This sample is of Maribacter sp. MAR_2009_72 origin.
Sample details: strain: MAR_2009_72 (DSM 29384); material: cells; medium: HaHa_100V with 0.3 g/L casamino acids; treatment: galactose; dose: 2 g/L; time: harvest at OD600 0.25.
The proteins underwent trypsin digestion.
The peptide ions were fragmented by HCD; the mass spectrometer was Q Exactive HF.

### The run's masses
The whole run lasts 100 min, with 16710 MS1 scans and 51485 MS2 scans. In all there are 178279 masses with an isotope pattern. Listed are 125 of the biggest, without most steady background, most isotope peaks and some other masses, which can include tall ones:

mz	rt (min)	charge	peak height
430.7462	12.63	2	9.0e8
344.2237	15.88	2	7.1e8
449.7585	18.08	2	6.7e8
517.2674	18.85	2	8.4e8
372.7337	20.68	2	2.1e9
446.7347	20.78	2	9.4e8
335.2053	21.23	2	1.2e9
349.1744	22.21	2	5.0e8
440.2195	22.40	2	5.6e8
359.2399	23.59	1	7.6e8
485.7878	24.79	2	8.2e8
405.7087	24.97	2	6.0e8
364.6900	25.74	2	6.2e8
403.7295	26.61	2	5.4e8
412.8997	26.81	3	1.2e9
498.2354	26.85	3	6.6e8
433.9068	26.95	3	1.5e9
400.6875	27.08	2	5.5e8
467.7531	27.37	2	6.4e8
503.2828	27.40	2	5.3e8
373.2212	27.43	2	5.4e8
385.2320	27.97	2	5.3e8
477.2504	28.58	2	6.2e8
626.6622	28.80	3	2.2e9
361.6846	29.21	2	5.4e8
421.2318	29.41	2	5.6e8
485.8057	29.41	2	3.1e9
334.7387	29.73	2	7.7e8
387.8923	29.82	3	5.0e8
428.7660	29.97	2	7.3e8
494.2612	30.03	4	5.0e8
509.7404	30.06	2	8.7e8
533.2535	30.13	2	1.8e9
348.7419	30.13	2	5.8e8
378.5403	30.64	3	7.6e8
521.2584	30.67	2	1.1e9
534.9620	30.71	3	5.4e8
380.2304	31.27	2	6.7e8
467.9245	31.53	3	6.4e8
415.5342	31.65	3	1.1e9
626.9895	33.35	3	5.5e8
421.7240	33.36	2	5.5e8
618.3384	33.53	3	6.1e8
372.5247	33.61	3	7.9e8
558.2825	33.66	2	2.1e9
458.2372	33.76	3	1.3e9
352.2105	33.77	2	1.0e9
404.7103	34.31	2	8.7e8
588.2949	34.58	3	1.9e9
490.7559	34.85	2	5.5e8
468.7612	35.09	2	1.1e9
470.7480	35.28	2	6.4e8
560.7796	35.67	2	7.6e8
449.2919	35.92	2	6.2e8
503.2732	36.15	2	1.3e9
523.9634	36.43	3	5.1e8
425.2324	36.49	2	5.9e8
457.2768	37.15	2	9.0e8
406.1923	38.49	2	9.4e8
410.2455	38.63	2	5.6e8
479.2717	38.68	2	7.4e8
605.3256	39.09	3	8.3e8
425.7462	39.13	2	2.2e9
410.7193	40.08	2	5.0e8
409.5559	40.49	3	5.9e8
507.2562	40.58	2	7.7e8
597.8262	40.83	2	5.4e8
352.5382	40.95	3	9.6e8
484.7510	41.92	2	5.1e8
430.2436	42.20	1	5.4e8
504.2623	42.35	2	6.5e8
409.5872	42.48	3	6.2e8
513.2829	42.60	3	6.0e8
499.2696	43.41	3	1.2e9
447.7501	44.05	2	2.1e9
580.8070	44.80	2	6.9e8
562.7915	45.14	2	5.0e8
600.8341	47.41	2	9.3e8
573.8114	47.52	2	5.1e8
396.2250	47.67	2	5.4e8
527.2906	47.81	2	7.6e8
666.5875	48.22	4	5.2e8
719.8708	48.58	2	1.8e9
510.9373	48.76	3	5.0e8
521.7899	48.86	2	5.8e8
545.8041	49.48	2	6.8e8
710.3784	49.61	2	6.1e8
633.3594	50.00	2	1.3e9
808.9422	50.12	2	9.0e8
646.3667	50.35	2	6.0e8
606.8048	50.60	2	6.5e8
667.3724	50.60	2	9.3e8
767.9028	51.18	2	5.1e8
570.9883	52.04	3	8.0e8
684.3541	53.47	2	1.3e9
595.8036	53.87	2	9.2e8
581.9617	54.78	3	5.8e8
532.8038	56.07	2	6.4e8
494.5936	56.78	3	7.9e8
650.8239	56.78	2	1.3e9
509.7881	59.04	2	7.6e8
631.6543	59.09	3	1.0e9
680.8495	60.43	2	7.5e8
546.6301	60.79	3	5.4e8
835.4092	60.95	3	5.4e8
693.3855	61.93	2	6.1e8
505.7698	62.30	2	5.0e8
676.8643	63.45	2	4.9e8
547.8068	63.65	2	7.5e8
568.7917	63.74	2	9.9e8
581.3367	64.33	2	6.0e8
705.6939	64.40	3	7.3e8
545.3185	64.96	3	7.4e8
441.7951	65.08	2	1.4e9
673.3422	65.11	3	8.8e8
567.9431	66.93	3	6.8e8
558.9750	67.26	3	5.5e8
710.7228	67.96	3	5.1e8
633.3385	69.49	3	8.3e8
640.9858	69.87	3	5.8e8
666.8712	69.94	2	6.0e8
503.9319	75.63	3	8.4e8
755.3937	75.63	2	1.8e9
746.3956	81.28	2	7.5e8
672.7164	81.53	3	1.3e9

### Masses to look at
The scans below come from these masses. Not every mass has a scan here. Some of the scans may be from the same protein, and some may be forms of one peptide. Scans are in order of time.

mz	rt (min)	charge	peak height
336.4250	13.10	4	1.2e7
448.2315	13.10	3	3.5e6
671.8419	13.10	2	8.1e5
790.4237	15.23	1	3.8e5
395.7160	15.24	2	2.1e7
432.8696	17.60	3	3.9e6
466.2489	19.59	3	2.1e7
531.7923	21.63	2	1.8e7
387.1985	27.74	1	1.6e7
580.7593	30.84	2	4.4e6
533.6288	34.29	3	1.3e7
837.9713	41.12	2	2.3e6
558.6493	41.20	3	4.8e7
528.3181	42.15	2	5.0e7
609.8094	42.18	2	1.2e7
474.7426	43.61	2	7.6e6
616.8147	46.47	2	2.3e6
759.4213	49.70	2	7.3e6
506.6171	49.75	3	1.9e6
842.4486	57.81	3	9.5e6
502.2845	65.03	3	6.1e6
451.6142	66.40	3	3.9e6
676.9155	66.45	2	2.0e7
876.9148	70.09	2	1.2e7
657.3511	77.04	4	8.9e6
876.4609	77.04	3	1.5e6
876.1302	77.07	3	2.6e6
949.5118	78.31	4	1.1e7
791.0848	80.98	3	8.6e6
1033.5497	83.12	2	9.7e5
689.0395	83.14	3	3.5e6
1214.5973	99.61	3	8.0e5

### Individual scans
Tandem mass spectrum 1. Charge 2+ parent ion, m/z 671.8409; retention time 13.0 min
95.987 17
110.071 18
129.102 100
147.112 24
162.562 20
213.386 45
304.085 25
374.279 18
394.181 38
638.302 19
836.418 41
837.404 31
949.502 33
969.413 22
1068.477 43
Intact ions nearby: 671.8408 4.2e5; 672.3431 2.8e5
Leading candidate: AGQHIMESDVKK
Confidence in the match: very strong
Matched peaks: 147.112 -> y(1); 374.279 -> y(3); 836.418 -> y(7); 949.502 -> y(8); 394.181 -> b(4); 638.302 -> b(6); 969.413 -> b(9); 1068.477 -> b(10); 129.102 -> y(1)-H2O; 110.071 -> immonium H

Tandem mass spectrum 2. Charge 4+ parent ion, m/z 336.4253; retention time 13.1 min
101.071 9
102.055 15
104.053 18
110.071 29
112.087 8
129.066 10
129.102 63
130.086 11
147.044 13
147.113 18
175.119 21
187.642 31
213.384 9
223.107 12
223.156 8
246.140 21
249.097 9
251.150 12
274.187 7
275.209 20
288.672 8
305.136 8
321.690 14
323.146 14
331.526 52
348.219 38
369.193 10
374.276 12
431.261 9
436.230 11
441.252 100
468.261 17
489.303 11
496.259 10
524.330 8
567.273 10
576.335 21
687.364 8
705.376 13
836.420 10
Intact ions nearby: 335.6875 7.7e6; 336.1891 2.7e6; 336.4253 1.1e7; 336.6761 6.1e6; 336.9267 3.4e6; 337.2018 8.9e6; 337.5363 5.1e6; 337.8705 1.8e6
The same neutral mass as scan 1, at another charge and at about the same time. Recurring here: scan 1's y(1), y(3) and y(7).
Leading candidate: AGQHIMESDVKK
Confidence in the match: very strong
Matched peaks: 147.113 -> y(1); 275.209 -> y(2); 374.276 -> y(3); 187.642 -> y(3)++; 489.303 -> y(4); 576.335 -> y(5); 288.672 -> y(5)++; 705.376 -> y(6); 836.420 -> y(7); 129.066 -> b(2); 129.102 -> y(1)-H2O; 130.086 -> y(1)-NH3; 687.364 -> y(6)-H2O; 101.071 -> a(2); 323.146 -> internal GQH; 436.230 -> internal GQHI; 102.055 -> immonium E; 104.053 -> immonium M; 110.071 -> immonium H

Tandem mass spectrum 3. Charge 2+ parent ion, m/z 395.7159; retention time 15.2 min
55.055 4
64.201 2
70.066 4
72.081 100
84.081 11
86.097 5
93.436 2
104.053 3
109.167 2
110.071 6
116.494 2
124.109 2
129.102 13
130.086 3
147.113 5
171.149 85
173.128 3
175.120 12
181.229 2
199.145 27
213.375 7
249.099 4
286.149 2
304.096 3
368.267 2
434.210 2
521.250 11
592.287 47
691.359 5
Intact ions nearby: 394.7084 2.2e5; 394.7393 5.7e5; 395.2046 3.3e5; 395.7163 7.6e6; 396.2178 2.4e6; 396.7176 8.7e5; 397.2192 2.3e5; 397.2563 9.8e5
Leading candidate: VVASMQR
Confidence in the match: very strong
From: Probable alpha-L-glutamate ligase (SAMN05192540_1446, A0A1H4LWL2, Maribacter dokdonensis)
Matched peaks: 175.120 -> y(1); 521.250 -> y(4); 592.287 -> y(5); 691.359 -> y(6); 199.145 -> b(2); 286.149 -> y(2)-NH3; 171.149 -> a(2); 72.081 -> immonium V; 104.053 -> immonium M

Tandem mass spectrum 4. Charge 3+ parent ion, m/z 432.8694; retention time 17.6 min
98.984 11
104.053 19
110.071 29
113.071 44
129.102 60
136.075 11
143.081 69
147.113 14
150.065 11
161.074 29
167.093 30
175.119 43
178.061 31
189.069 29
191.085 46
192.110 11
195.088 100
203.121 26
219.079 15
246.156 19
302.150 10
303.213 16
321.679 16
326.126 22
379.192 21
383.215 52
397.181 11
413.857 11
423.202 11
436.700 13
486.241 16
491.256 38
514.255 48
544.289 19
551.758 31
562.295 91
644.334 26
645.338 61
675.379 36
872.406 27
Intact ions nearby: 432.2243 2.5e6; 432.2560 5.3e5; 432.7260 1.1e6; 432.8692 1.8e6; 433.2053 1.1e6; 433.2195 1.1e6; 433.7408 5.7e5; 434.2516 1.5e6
Leading candidate: not identified

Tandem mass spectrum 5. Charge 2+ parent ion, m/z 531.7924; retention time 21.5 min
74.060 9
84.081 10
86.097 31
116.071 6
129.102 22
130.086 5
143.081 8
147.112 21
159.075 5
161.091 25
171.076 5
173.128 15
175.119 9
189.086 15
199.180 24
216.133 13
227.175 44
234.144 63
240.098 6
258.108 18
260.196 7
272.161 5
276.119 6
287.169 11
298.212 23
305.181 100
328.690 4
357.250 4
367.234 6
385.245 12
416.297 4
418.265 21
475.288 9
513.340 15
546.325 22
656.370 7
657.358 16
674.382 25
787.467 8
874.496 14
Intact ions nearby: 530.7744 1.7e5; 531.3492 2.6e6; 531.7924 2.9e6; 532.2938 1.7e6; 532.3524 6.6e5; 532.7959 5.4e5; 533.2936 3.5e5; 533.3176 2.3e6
Leading candidate: TSSIQATNLK
Confidence in the match: very strong
From: Probable alpha-L-glutamate ligase (SAMN05192540_1446, A0A1H4LWL2, Maribacter dokdonensis)
Matched peaks: 147.112 -> y(1); 260.196 -> y(2); 475.288 -> y(4); 546.325 -> y(5); 674.382 -> y(6); 787.467 -> y(7); 874.496 -> y(8); 189.086 -> b(2); 276.119 -> b(3); 129.102 -> y(1)-H2O; 130.086 -> y(1)-NH3; 656.370 -> y(6)-H2O; 657.358 -> y(6)-NH3; 328.690 -> y(6)-H2O++; 171.076 -> b(2)-H2O; 258.108 -> b(3)-H2O; 74.060 -> a(1); 161.091 -> a(2); 84.081 -> immonium K-NH3; 86.097 -> immonium L/I

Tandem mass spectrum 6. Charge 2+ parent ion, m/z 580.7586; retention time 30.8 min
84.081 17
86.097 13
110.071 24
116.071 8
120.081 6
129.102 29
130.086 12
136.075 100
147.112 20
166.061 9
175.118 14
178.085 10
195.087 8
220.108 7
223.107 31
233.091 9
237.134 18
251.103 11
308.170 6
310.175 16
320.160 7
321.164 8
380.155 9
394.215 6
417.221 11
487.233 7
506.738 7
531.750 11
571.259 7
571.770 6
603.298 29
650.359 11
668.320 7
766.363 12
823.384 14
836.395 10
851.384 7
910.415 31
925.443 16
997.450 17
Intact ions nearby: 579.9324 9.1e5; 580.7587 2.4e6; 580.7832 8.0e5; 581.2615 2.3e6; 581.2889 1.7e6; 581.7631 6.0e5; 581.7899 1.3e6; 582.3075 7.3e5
Leading candidate: YSSGYWQNR
Confidence in the match: very strong
Matched peaks: 175.118 -> y(1); 417.221 -> y(3); 603.298 -> y(4); 766.363 -> y(5); 823.384 -> y(6); 910.415 -> y(7); 997.450 -> y(8); 251.103 -> b(2); 233.091 -> b(2)-H2O; 223.107 -> a(2); 136.075 -> immonium Y

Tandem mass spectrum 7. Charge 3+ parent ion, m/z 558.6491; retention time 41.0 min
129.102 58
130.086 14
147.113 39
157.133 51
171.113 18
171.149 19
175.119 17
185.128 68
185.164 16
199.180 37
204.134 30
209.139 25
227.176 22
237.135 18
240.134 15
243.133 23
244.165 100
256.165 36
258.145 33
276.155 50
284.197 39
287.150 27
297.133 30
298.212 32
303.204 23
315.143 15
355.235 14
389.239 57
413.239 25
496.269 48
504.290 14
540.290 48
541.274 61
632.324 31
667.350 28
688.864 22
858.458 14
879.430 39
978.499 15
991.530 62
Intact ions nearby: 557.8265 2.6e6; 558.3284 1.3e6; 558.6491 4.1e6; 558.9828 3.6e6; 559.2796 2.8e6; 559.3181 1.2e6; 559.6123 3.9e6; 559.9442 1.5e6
Leading candidate: IALLASNPNLYSNKR
Confidence in the match: very strong
From: Probable alpha-L-glutamate ligase (SAMN05192540_1446, A0A1H4LWL2, Maribacter dokdonensis)
Matched peaks: 175.119 -> y(1); 504.290 -> y(4); 667.350 -> y(5); 991.530 -> y(8); 496.269 -> y(8)++; 632.324 -> y(11)++; 688.864 -> y(12)++; 185.128 -> b(2); 298.212 -> b(3); 157.133 -> a(2)

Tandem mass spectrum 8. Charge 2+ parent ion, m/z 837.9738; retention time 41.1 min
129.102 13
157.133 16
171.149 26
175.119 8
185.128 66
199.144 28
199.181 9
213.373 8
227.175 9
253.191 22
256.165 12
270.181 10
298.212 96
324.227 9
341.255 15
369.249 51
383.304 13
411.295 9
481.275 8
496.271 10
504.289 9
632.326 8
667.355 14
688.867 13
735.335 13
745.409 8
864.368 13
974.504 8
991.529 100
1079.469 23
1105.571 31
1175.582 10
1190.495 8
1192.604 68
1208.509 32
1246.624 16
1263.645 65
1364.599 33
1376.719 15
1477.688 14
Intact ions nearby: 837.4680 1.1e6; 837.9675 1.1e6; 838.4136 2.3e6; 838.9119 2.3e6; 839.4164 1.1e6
Leading candidate: IALLASNPNLYSNKR isolated at M+1
Confidence in the match: very strong
From: Probable alpha-L-glutamate ligase (SAMN05192540_1446, A0A1H4LWL2, Maribacter dokdonensis)
Matched peaks: 175.119 -> y(1); 504.289 -> y(4); 667.355 -> y(5); 991.529 -> y(8); 496.271 -> y(8)++; 1105.571 -> y(9); 1192.604 -> y(10); 1263.645 -> y(11); 632.326 -> y(11)++; 1376.719 -> y(12); 688.867 -> y(12)++; 745.409 -> y(13)++; 185.128 -> b(2); 298.212 -> b(3); 411.295 -> b(4); 974.504 -> y(8)-NH3; 1175.582 -> y(10)-NH3; 1246.624 -> y(11)-NH3; 157.133 -> a(2); 383.304 -> a(4); 199.181 -> internal LL-CO; 227.175 -> internal LL; 369.249 -> internal ALLA

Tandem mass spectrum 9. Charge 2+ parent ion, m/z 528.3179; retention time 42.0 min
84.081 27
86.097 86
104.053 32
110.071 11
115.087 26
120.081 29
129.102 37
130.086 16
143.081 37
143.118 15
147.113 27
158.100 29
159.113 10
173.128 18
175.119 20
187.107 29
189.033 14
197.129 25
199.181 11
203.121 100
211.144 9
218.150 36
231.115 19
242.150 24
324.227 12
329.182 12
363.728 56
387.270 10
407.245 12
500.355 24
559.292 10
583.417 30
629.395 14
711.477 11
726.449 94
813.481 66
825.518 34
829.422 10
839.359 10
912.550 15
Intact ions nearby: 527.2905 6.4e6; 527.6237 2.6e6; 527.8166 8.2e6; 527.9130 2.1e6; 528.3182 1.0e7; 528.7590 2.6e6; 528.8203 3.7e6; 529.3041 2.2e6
Leading candidate: MVNGAPLIIK
Confidence in the match: strong
From: Probable alpha-L-glutamate ligase (SAMN05192540_1446, A0A1H4LWL2, Maribacter dokdonensis)
Matched peaks: 147.113 -> y(1); 583.417 -> y(5); 711.477 -> y(7); 825.518 -> y(8); 231.115 -> b(2); 129.102 -> y(1)-H2O; 130.086 -> y(1)-NH3; 203.121 -> a(2); 324.227 -> internal PLI; 84.081 -> immonium K-NH3; 86.097 -> immonium L/I; 104.053 -> immonium M
Likely also present: AAVSPELVIR, charge 2, m/z 527.82; its peaks: 143.081 -> b(2); 175.119 -> y(1); 242.150 -> b(3); 329.182 -> b(4); 387.270 -> y(3); 500.355 -> y(4); 629.395 -> y(5); 726.449 -> y(6); 813.481 -> y(7); 912.550 -> y(8)

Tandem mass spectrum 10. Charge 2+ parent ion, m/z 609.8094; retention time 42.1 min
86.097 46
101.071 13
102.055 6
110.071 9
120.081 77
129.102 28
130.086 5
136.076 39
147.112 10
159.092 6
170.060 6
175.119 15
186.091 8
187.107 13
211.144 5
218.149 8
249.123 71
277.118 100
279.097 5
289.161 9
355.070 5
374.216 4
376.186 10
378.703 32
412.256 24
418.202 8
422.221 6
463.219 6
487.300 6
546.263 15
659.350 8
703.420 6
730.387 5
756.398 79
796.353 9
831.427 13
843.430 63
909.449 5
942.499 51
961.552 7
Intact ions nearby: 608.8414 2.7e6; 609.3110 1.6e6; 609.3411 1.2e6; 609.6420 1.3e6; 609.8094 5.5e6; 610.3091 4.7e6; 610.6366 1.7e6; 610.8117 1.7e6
Leading candidate: FEVSPLQENR
Confidence in the match: very strong
From: Probable alpha-L-glutamate ligase (SAMN05192540_1446, A0A1H4LWL2, Maribacter dokdonensis)
Matched peaks: 175.119 -> y(1); 289.161 -> y(2); 418.202 -> y(3); 546.263 -> y(4); 659.350 -> y(5); 756.398 -> y(6); 378.703 -> y(6)++; 843.430 -> y(7); 422.221 -> y(7)++; 942.499 -> y(8); 277.118 -> b(2); 376.186 -> b(3); 463.219 -> b(4); 249.123 -> a(2); 187.107 -> internal VS; 211.144 -> internal PL; 86.097 -> immonium L/I; 101.071 -> immonium Q; 102.055 -> immonium E; 120.081 -> immonium F

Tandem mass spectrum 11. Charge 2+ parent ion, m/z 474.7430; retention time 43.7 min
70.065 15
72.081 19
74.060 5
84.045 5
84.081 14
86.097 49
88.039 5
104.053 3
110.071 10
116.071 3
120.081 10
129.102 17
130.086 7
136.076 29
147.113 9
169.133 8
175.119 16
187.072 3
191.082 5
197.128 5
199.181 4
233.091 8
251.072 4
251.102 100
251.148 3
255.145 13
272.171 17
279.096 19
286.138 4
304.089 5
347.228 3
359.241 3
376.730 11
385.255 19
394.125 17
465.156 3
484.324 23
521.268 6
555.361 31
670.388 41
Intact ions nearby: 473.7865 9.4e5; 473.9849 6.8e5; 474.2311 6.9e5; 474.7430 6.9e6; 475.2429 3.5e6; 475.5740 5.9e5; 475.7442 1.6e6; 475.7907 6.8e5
Leading candidate: DYDAVIPR
Confidence in the match: very strong
From: Probable alpha-L-glutamate ligase (SAMN05192540_1446, A0A1H4LWL2, Maribacter dokdonensis)
Matched peaks: 175.119 -> y(1); 272.171 -> y(2); 385.255 -> y(3); 484.324 -> y(4); 555.361 -> y(5); 670.388 -> y(6); 279.096 -> b(2); 394.125 -> b(3); 465.156 -> b(4); 255.145 -> y(2)-NH3; 88.039 -> a(1); 251.102 -> a(2); 187.072 -> internal DA; 286.138 -> internal DAV; 70.065 -> immonium P; 72.081 -> immonium V; 86.097 -> immonium L/I; 136.076 -> immonium Y

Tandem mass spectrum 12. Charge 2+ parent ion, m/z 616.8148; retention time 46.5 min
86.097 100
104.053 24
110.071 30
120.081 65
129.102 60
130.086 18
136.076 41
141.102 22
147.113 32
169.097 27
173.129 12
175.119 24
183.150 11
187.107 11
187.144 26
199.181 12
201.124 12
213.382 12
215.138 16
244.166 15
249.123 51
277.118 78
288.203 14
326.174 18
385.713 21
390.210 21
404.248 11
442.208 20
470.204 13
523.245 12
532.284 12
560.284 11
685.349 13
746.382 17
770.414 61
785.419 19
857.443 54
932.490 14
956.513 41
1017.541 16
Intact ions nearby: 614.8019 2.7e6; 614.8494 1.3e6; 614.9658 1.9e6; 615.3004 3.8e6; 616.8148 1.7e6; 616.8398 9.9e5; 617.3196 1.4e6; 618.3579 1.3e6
Compared with scan 10, the neutral mass is about 14.01 Da heavier. The peaks in common include that scan's b(2) and y(1). Shifted by that mass, divided by the ion's charge: scan 10's y(4) to 560.284, y(6) to 770.414, y(6)++ to 385.713, y(7) to 857.443, y(8) to 956.513.
Leading candidate: FEVSPLQE[Methyl]NR
Confidence in the match: strong
From: Probable alpha-L-glutamate ligase (SAMN05192540_1446, A0A1H4LWL2, Maribacter dokdonensis)
Matched peaks: 175.119 -> y(1); 560.284 -> y(4); 770.414 -> y(6); 385.713 -> y(6)++; 857.443 -> y(7); 956.513 -> y(8); 277.118 -> b(2); 249.123 -> a(2); 169.097 -> internal VS-H2O; 187.107 -> internal VS; 86.097 -> immonium L/I; 120.081 -> immonium F

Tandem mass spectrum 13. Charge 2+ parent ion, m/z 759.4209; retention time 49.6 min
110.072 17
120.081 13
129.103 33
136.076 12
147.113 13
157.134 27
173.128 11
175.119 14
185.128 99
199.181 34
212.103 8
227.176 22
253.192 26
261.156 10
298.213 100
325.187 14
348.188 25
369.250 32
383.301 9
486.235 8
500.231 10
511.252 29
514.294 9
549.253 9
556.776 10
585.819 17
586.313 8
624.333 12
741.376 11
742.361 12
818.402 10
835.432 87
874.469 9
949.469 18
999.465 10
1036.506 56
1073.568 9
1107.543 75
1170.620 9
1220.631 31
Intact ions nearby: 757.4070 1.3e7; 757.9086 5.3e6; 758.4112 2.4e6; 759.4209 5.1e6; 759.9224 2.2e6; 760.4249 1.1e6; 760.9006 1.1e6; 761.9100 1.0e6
Relative to scan 7, this peptide measures about 156.10 Da lighter. Recurring here: that scan's b(2) and b(3). Shifted by that mass: scan 7's y(4) to 348.188 (y(3) here), y(5) to 511.252 (y(4) here), y(8) to 835.432 (y(7) here).
Leading candidate: IALLASNPNLYSNK
Confidence in the match: very strong
From: Probable alpha-L-glutamate ligase (SAMN05192540_1446, A0A1H4LWL2, Maribacter dokdonensis)
Matched peaks: 147.113 -> y(1); 261.156 -> y(2); 348.188 -> y(3); 511.252 -> y(4); 624.333 -> y(5); 835.432 -> y(7); 949.469 -> y(8); 1036.506 -> y(9); 1107.543 -> y(10); 1220.631 -> y(11); 185.128 -> b(2); 298.213 -> b(3); 129.103 -> y(1)-H2O; 818.402 -> y(7)-NH3; 157.134 -> a(2); 199.181 -> internal LL-CO; 212.103 -> internal NP; 227.176 -> internal LL; 325.187 -> internal PNL; 369.250 -> internal ALLA; 136.076 -> immonium Y

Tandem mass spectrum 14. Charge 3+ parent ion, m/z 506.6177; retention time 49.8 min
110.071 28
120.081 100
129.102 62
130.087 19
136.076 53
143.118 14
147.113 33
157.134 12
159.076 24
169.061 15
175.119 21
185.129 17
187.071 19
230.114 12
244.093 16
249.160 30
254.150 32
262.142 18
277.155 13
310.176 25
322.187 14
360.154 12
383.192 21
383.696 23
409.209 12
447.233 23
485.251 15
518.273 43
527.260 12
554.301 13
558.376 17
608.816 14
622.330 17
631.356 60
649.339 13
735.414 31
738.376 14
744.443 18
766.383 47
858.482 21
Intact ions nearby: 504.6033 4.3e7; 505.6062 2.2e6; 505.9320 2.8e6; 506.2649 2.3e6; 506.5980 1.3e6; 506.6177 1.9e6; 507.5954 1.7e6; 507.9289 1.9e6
Leading candidate: IALLASNPNLYSNK
Confidence in the match: weak
From: Probable alpha-L-glutamate ligase (SAMN05192540_1446, A0A1H4LWL2, Maribacter dokdonensis), if the peptide is right
Matched peaks: 147.113 -> y(1); 738.376 -> y(6); 185.129 -> b(2); 129.102 -> y(1)-H2O; 130.087 -> y(1)-NH3; 409.209 -> y(7)-H2O++; 157.134 -> a(2); 136.076 -> immonium Y
Likely also present: EGITGAENILAHYK, charge 3, m/z 505.93; its peaks: 187.071 -> b(2); 310.176 -> y(2); 447.233 -> y(3); 518.273 -> y(4); 631.356 -> y(5); 744.443 -> y(6); 858.482 -> y(7)

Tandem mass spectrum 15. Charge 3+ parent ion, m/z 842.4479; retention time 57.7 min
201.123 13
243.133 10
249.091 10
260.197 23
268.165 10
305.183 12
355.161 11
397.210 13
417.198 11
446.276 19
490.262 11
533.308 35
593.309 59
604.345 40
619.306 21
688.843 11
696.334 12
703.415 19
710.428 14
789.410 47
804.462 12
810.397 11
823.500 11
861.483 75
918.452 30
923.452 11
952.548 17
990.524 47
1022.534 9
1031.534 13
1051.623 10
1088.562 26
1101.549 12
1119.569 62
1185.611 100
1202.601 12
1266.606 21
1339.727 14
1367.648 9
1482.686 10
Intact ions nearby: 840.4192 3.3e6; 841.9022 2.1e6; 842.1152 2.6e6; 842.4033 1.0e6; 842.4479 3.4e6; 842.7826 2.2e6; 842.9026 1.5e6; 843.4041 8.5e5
Leading candidate: SNKGPLLLEVNSSPGLEGIENATGK isolated at M+1
Confidence in the match: very strong
From: Probable alpha-L-glutamate ligase (SAMN05192540_1446, A0A1H4LWL2, Maribacter dokdonensis)
Matched peaks: 305.183 -> y(3); 490.262 -> y(5); 619.306 -> y(6); 789.410 -> y(8); 918.452 -> y(9); 1031.534 -> y(10); 1088.562 -> y(11); 1185.611 -> y(12); 593.309 -> y(12)++; 710.428 -> b(7); 823.500 -> b(8); 952.548 -> b(9); 1051.623 -> b(10); 1339.727 -> b(13); 243.133 -> internal LE; 268.165 -> internal GPL; 397.210 -> internal PGLE

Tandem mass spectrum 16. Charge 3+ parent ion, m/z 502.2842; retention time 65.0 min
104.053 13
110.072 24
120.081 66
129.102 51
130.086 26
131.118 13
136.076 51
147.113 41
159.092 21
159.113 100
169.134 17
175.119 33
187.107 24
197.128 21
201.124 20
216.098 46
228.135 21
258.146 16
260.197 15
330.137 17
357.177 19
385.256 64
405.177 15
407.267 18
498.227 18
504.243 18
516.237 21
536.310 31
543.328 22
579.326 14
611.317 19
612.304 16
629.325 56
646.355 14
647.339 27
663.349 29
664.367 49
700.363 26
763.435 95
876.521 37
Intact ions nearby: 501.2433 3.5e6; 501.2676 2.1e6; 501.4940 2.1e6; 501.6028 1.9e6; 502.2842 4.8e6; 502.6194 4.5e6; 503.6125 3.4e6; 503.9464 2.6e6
Leading candidate: SVNTNILVQEFIK
Confidence in the match: very strong
From: Probable alpha-L-glutamate ligase (SAMN05192540_1446, A0A1H4LWL2, Maribacter dokdonensis)
Matched peaks: 147.113 -> y(1); 260.197 -> y(2); 407.267 -> y(3); 536.310 -> y(4); 664.367 -> y(5); 763.435 -> y(6); 876.521 -> y(7); 187.107 -> b(2); 516.237 -> b(5); 629.325 -> b(6); 129.102 -> y(1)-H2O; 130.086 -> y(1)-NH3; 646.355 -> y(5)-H2O; 647.339 -> y(5)-NH3; 543.328 -> y(9)-H2O++; 498.227 -> b(5)-H2O; 611.317 -> b(6)-H2O; 612.304 -> b(6)-NH3; 159.113 -> a(2); 216.098 -> internal NT; 228.135 -> internal NI; 357.177 -> internal VQE; 405.177 -> internal QEF; 504.243 -> internal VQEF; 120.081 -> immonium F

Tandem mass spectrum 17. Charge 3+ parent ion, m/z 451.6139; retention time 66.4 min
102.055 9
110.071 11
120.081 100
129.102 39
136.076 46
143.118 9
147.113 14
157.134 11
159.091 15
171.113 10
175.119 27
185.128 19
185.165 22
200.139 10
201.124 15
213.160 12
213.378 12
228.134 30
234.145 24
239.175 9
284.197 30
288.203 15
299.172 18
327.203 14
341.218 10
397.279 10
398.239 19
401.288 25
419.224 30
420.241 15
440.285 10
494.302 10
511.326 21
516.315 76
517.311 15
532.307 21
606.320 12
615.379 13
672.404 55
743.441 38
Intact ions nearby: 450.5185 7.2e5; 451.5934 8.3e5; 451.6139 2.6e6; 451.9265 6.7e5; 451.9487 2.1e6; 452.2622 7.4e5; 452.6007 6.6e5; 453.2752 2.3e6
Leading candidate: VLNLAVAGVDIIR
Confidence in the match: very strong
From: Probable alpha-L-glutamate ligase (SAMN05192540_1446, A0A1H4LWL2, Maribacter dokdonensis)
Matched peaks: 175.119 -> y(1); 288.203 -> y(2); 401.288 -> y(3); 516.315 -> y(4); 615.379 -> y(5); 672.404 -> y(6); 743.441 -> y(7); 213.160 -> b(2); 327.203 -> b(3); 440.285 -> b(4); 511.326 -> b(5); 494.302 -> b(5)-NH3; 185.165 -> a(2); 228.134 -> internal VAG; 299.172 -> internal NLA; 341.218 -> internal LNL; 398.239 -> internal NLAV
Likely also present: LAVIYNFLNASK, charge 3, m/z 451.59; its peaks: 147.113 -> y(1); 185.128 -> b(2); 234.145 -> y(2); 284.197 -> b(3); 397.279 -> b(4); 419.224 -> y(4); 532.307 -> y(5)

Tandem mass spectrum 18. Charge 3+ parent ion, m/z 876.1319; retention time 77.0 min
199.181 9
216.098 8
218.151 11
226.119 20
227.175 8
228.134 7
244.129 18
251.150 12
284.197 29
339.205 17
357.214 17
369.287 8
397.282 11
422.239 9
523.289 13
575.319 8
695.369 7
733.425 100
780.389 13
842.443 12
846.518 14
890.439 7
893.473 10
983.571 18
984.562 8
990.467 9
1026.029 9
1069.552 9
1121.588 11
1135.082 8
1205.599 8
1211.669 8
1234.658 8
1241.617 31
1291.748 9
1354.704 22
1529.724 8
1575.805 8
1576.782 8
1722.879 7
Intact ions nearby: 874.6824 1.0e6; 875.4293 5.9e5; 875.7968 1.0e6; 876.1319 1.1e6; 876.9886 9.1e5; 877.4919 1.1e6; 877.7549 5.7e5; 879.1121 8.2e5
Leading candidate: DKLFASQLFSNYDIHIPITGFAK isolated at M+1
Confidence in the match: very strong
From: Probable alpha-L-glutamate ligase (SAMN05192540_1446, A0A1H4LWL2, Maribacter dokdonensis)
Matched peaks: 218.151 -> y(2); 422.239 -> y(4); 523.289 -> y(5); 733.425 -> y(7); 846.518 -> y(8); 983.571 -> y(9); 1211.669 -> y(11); 1575.805 -> y(14); 1722.879 -> y(15); 1026.029 -> y(18)++; 1135.082 -> y(20)++; 244.129 -> b(2); 357.214 -> b(3); 575.319 -> b(5); 1529.724 -> b(13); 890.439 -> b(15)++; 226.119 -> b(2)-H2O; 339.205 -> b(3)-H2O; 216.098 -> internal SQ; 251.150 -> internal IH

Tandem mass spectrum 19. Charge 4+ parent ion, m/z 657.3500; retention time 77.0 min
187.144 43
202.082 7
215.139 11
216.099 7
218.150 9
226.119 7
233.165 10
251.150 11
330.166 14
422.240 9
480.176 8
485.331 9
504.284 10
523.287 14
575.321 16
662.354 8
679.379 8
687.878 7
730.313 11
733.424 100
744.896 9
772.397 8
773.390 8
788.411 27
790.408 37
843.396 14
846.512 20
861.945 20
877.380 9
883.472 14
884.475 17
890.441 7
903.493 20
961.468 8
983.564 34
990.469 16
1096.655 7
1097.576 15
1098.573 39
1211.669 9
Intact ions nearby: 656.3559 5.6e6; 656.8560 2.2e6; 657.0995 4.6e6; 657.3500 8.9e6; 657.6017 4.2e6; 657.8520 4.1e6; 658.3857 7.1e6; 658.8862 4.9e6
Leading candidate: DKLFASQLFSNYDIHIPITGFAK isolated at M+1
Confidence in the match: very strong
From: Probable alpha-L-glutamate ligase (SAMN05192540_1446, A0A1H4LWL2, Maribacter dokdonensis)
Matched peaks: 218.150 -> y(2); 422.240 -> y(4); 523.287 -> y(5); 733.424 -> y(7); 846.512 -> y(8); 983.564 -> y(9); 1096.655 -> y(10); 1211.669 -> y(11); 687.878 -> y(12)++; 744.896 -> y(13)++; 788.411 -> y(14)++; 861.945 -> y(15)++; 504.284 -> b(4); 575.321 -> b(5); 662.354 -> b(6); 790.408 -> b(7); 903.493 -> b(8); 890.441 -> b(15)++; 226.119 -> b(2)-H2O; 772.397 -> b(7)-H2O; 773.390 -> b(7)-NH3; 187.144 -> internal IT-CO; 202.082 -> internal SN; 215.139 -> internal IT; 216.099 -> internal SQ; 251.150 -> internal IH; 480.176 -> internal SNYD

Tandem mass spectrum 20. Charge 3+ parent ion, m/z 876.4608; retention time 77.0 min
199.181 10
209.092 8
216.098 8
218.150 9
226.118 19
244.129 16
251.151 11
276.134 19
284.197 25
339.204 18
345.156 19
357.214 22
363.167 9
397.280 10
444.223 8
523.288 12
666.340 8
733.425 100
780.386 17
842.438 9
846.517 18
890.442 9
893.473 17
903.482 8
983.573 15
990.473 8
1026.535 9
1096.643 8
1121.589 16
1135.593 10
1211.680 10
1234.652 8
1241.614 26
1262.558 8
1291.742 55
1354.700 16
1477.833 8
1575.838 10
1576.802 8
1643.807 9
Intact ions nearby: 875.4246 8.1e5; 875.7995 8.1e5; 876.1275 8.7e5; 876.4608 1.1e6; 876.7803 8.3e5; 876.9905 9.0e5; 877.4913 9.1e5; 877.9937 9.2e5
Leading candidate: DKLFASQLFSN[Deamidated]YDIHIPITGFAK isolated at M+1
Confidence in the match: moderate
Runners-up: DKLFASQLFSNYDIHIPITGFAK isolated at M+2 - very weak
A deamidated peptide is hard to tell from a heavier isotope of the unmodified one.
From: Probable alpha-L-glutamate ligase (SAMN05192540_1446, A0A1H4LWL2, Maribacter dokdonensis)
Matched peaks, taking the likeliest candidate: 218.150 -> y(2); 523.288 -> y(5); 733.425 -> y(7); 846.517 -> y(8); 983.573 -> y(9); 1096.643 -> y(10); 1211.680 -> y(11); 1576.802 -> y(14); 1026.535 -> y(18)++; 1135.593 -> y(20)++; 244.129 -> b(2); 357.214 -> b(3); 903.482 -> b(8); 1643.807 -> b(14); 780.386 -> y(14)-NH3++; 226.118 -> b(2)-H2O; 339.204 -> b(3)-H2O; 216.098 -> internal SQ; 251.151 -> internal IH; 276.134 -> internal GFA

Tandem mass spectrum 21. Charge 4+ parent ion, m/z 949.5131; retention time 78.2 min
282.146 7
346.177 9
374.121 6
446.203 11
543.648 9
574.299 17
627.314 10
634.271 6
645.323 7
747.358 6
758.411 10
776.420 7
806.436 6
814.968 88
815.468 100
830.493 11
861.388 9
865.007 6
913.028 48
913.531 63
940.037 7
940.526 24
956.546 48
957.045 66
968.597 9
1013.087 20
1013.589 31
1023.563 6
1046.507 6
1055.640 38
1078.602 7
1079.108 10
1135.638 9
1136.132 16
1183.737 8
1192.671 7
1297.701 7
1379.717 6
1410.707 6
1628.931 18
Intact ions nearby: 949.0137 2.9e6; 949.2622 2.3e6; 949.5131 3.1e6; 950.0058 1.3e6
Leading candidate: LSYPTTIFLDEELNMLSPVPGYQKPKPFLNIAR isolated at M+3
Confidence in the match: moderate
Runners-up: LSYPTTIFLDEELN[Deamidated]MLSPVPGYQKPKPFLNIAR isolated at M+2 - very weak
A deamidated peptide is hard to tell from a heavier isotope of the unmodified one.
Matched peaks, taking the likeliest candidate: 830.493 -> y(7); 1055.640 -> y(9); 1183.737 -> y(10); 1628.931 -> y(14); 814.968 -> y(14)++; 543.648 -> y(14)+++; 913.028 -> y(16)++; 956.546 -> y(17)++; 1013.087 -> y(18)++; 1078.602 -> y(19)++; 1135.638 -> y(20)++; 776.420 -> b(7); 346.177 -> b(3)-H2O; 645.323 -> b(6)-H2O; 758.411 -> b(7)-H2O; 374.121 -> internal DEE; 446.203 -> internal PGYQ; 574.299 -> internal PGYQK; 815.468 -> y(14)++ iso1; 913.531 -> y(16)++ iso1; 957.045 -> y(17)++ iso1; 1013.589 -> y(18)++ iso1; 1079.108 -> y(19)++ iso1; 1136.132 -> y(20)++ iso1

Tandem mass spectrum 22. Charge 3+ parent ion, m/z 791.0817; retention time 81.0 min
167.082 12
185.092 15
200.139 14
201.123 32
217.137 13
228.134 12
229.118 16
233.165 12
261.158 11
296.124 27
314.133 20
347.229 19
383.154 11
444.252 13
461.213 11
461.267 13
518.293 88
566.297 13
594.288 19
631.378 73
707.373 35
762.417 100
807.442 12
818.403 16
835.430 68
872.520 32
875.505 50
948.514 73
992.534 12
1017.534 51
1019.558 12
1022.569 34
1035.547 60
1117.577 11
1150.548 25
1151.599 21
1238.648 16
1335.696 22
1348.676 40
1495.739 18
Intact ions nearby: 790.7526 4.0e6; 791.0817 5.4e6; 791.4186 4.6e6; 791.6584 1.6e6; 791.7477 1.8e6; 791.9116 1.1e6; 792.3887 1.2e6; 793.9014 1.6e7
Leading candidate: DLLDHLQISPSEFLMIGNSLK isolated at M+1
Confidence in the match: very strong
Matched peaks: 347.229 -> y(3); 461.267 -> y(4); 518.293 -> y(5); 631.378 -> y(6); 762.417 -> y(7); 875.505 -> y(8); 1022.569 -> y(9); 1238.648 -> y(11); 1335.696 -> y(12); 229.118 -> b(2); 594.288 -> b(5); 707.373 -> b(6); 835.430 -> b(7); 948.514 -> b(8); 1035.547 -> b(9); 1348.676 -> b(12); 1495.739 -> b(13); 818.403 -> b(7)-NH3; 1017.534 -> b(9)-H2O; 201.123 -> a(2); 566.297 -> a(5); 167.082 -> internal SP-H2O; 185.092 -> internal SP; 233.165 -> internal FL-CO; 261.158 -> internal FL; 296.124 -> internal PSE-H2O; 314.133 -> internal PSE

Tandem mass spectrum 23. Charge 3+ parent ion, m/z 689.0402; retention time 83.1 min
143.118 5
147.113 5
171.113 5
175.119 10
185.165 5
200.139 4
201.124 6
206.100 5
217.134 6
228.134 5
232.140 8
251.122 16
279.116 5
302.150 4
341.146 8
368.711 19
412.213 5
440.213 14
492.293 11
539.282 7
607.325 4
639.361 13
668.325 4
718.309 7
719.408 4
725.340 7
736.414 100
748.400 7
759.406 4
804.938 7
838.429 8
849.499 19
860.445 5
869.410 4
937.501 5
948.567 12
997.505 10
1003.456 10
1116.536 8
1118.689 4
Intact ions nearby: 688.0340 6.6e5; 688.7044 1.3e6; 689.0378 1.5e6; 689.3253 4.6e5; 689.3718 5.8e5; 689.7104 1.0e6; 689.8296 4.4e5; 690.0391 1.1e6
Leading candidate: MFPDQVVEGLVIPFGIFR isolated at M+1
Confidence in the match: very strong
Matched peaks: 175.119 -> y(1); 492.293 -> y(4); 639.361 -> y(5); 736.414 -> y(6); 368.711 -> y(6)++; 849.499 -> y(7); 948.567 -> y(8); 279.116 -> b(2); 1003.456 -> b(9); 1116.536 -> b(10); 251.122 -> a(2); 143.118 -> internal GL-CO; 171.113 -> internal GL; 200.139 -> internal QV-CO; 228.134 -> internal QV; 302.150 -> internal PFG; 341.146 -> internal PDQ; 440.213 -> internal PDQV; 539.282 -> internal PDQVV; 668.325 -> internal PDQVVE

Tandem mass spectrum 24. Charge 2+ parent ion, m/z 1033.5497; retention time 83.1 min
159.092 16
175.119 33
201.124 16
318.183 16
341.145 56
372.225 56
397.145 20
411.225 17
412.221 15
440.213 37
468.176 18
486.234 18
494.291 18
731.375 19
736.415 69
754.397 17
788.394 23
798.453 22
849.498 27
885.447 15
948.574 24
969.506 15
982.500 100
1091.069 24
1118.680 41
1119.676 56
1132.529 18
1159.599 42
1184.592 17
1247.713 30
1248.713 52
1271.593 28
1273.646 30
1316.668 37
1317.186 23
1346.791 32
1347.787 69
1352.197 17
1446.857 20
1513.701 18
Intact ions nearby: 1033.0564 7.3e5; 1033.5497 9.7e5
Leading candidate: MFPDQVVEGLVIPFGIFR isolated at M+2
Confidence in the match: weak
Runners-up: MFPDQ[Deamidated]VVEGLVIPFGIFR isolated at M+1 - weak
A deamidated peptide is hard to tell from a heavier isotope of the unmodified one.
Matched peaks, taking the likeliest candidate: 175.119 -> y(1); 736.415 -> y(6); 849.498 -> y(7); 948.574 -> y(8); 1118.680 -> y(10); 1247.713 -> y(11); 1346.791 -> y(12); 318.183 -> internal FGI; 341.145 -> internal PDQ; 440.213 -> internal PDQV; 1119.676 -> y(10) iso1; 1248.713 -> y(11) iso1; 1347.787 -> y(12) iso1

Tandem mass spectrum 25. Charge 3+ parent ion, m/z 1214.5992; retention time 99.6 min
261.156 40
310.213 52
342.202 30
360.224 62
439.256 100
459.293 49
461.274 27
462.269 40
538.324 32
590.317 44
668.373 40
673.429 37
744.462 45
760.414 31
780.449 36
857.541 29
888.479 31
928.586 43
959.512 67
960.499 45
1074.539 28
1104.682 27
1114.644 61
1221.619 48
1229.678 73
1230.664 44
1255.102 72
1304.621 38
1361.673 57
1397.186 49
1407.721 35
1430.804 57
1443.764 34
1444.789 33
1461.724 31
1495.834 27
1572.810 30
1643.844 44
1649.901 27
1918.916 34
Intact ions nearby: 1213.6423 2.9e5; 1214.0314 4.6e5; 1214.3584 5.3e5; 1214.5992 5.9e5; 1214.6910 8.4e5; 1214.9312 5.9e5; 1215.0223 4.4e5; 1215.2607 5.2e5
Leading candidate: GVLGYTEEALVSQDFIGESHTSVFDAGAGIELNSK isolated at M+1
Confidence in the match: strong
Matched peaks: 461.274 -> y(4); 590.317 -> y(5); 760.414 -> y(7); 888.479 -> y(9); 959.512 -> y(10); 1074.539 -> y(11); 1221.619 -> y(12); 1407.721 -> y(14); 1918.916 -> y(19); 1255.102 -> y(24)++; 1304.621 -> y(25)++

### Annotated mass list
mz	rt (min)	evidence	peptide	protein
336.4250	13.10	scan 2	AGQHIMESDVKK	-
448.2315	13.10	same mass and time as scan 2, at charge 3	AGQHIMESDVKK	-
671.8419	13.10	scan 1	AGQHIMESDVKK	-
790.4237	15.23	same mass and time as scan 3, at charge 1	VVASMQR	Probable alpha-L-glutamate ligase (A0A1H4LWL2)
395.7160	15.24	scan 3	VVASMQR	Probable alpha-L-glutamate ligase (A0A1H4LWL2)
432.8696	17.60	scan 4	unlabelled	-
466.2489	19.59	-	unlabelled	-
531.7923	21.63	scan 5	TSSIQATNLK	Probable alpha-L-glutamate ligase (A0A1H4LWL2)
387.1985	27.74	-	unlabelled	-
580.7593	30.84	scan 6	YSSGYWQNR	-
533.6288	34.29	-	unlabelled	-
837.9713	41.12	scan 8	IALLASNPNLYSNKR isolated at M+1	Probable alpha-L-glutamate ligase (A0A1H4LWL2)
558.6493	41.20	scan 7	IALLASNPNLYSNKR	Probable alpha-L-glutamate ligase (A0A1H4LWL2)
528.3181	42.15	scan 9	MVNGAPLIIK	Probable alpha-L-glutamate ligase (A0A1H4LWL2)
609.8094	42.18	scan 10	FEVSPLQENR	Probable alpha-L-glutamate ligase (A0A1H4LWL2)
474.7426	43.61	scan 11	DYDAVIPR	Probable alpha-L-glutamate ligase (A0A1H4LWL2)
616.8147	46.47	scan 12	FEVSPLQE[Methyl]NR	Probable alpha-L-glutamate ligase (A0A1H4LWL2)
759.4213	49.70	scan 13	IALLASNPNLYSNK	Probable alpha-L-glutamate ligase (A0A1H4LWL2)
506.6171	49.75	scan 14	IALLASNPNLYSNK (uncertain)	Probable alpha-L-glutamate ligase (A0A1H4LWL2), if the peptide is right
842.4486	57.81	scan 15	SNKGPLLLEVNSSPGLEGIENATGK isolated at M+1	Probable alpha-L-glutamate ligase (A0A1H4LWL2)
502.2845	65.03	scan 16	SVNTNILVQEFIK	Probable alpha-L-glutamate ligase (A0A1H4LWL2)
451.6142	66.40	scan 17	VLNLAVAGVDIIR	Probable alpha-L-glutamate ligase (A0A1H4LWL2)
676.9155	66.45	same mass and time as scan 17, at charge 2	VLNLAVAGVDIIR	Probable alpha-L-glutamate ligase (A0A1H4LWL2)
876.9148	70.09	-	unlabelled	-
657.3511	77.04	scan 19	DKLFASQLFSNYDIHIPITGFAK isolated at M+1	Probable alpha-L-glutamate ligase (A0A1H4LWL2)
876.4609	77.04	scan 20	DKLFASQLFSN[Deamidated]YDIHIPITGFAK isolated at M+1 (uncertain)	Probable alpha-L-glutamate ligase (A0A1H4LWL2)
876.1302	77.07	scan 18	DKLFASQLFSNYDIHIPITGFAK isolated at M+1	Probable alpha-L-glutamate ligase (A0A1H4LWL2)
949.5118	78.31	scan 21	LSYPTTIFLDEELNMLSPVPGYQKPKPFLNIAR isolated at M+3 (uncertain)	-
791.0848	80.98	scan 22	DLLDHLQISPSEFLMIGNSLK isolated at M+1	-
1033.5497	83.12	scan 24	MFPDQVVEGLVIPFGIFR isolated at M+2 (uncertain)	-
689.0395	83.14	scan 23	MFPDQVVEGLVIPFGIFR isolated at M+1	-
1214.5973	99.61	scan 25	GVLGYTEEALVSQDFIGESHTSVFDAGAGIELNSK isolated at M+1	-

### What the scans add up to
- Scans 3, 5, 7, 8, 9, 10, 11, 12, 13, 15, 16, 17, 18, 19 and 20: 11 peptides of Probable alpha-L-glutamate ligase (SAMN05192540_1446, A0A1H4LWL2, Maribacter dokdonensis). These scans cover residues 33-42, 54-63, 164-178, 219-226, 261-283, 294-303, 331-343, 359-365 and 401-438 of its 456 residues. Scan 14 may belong here too.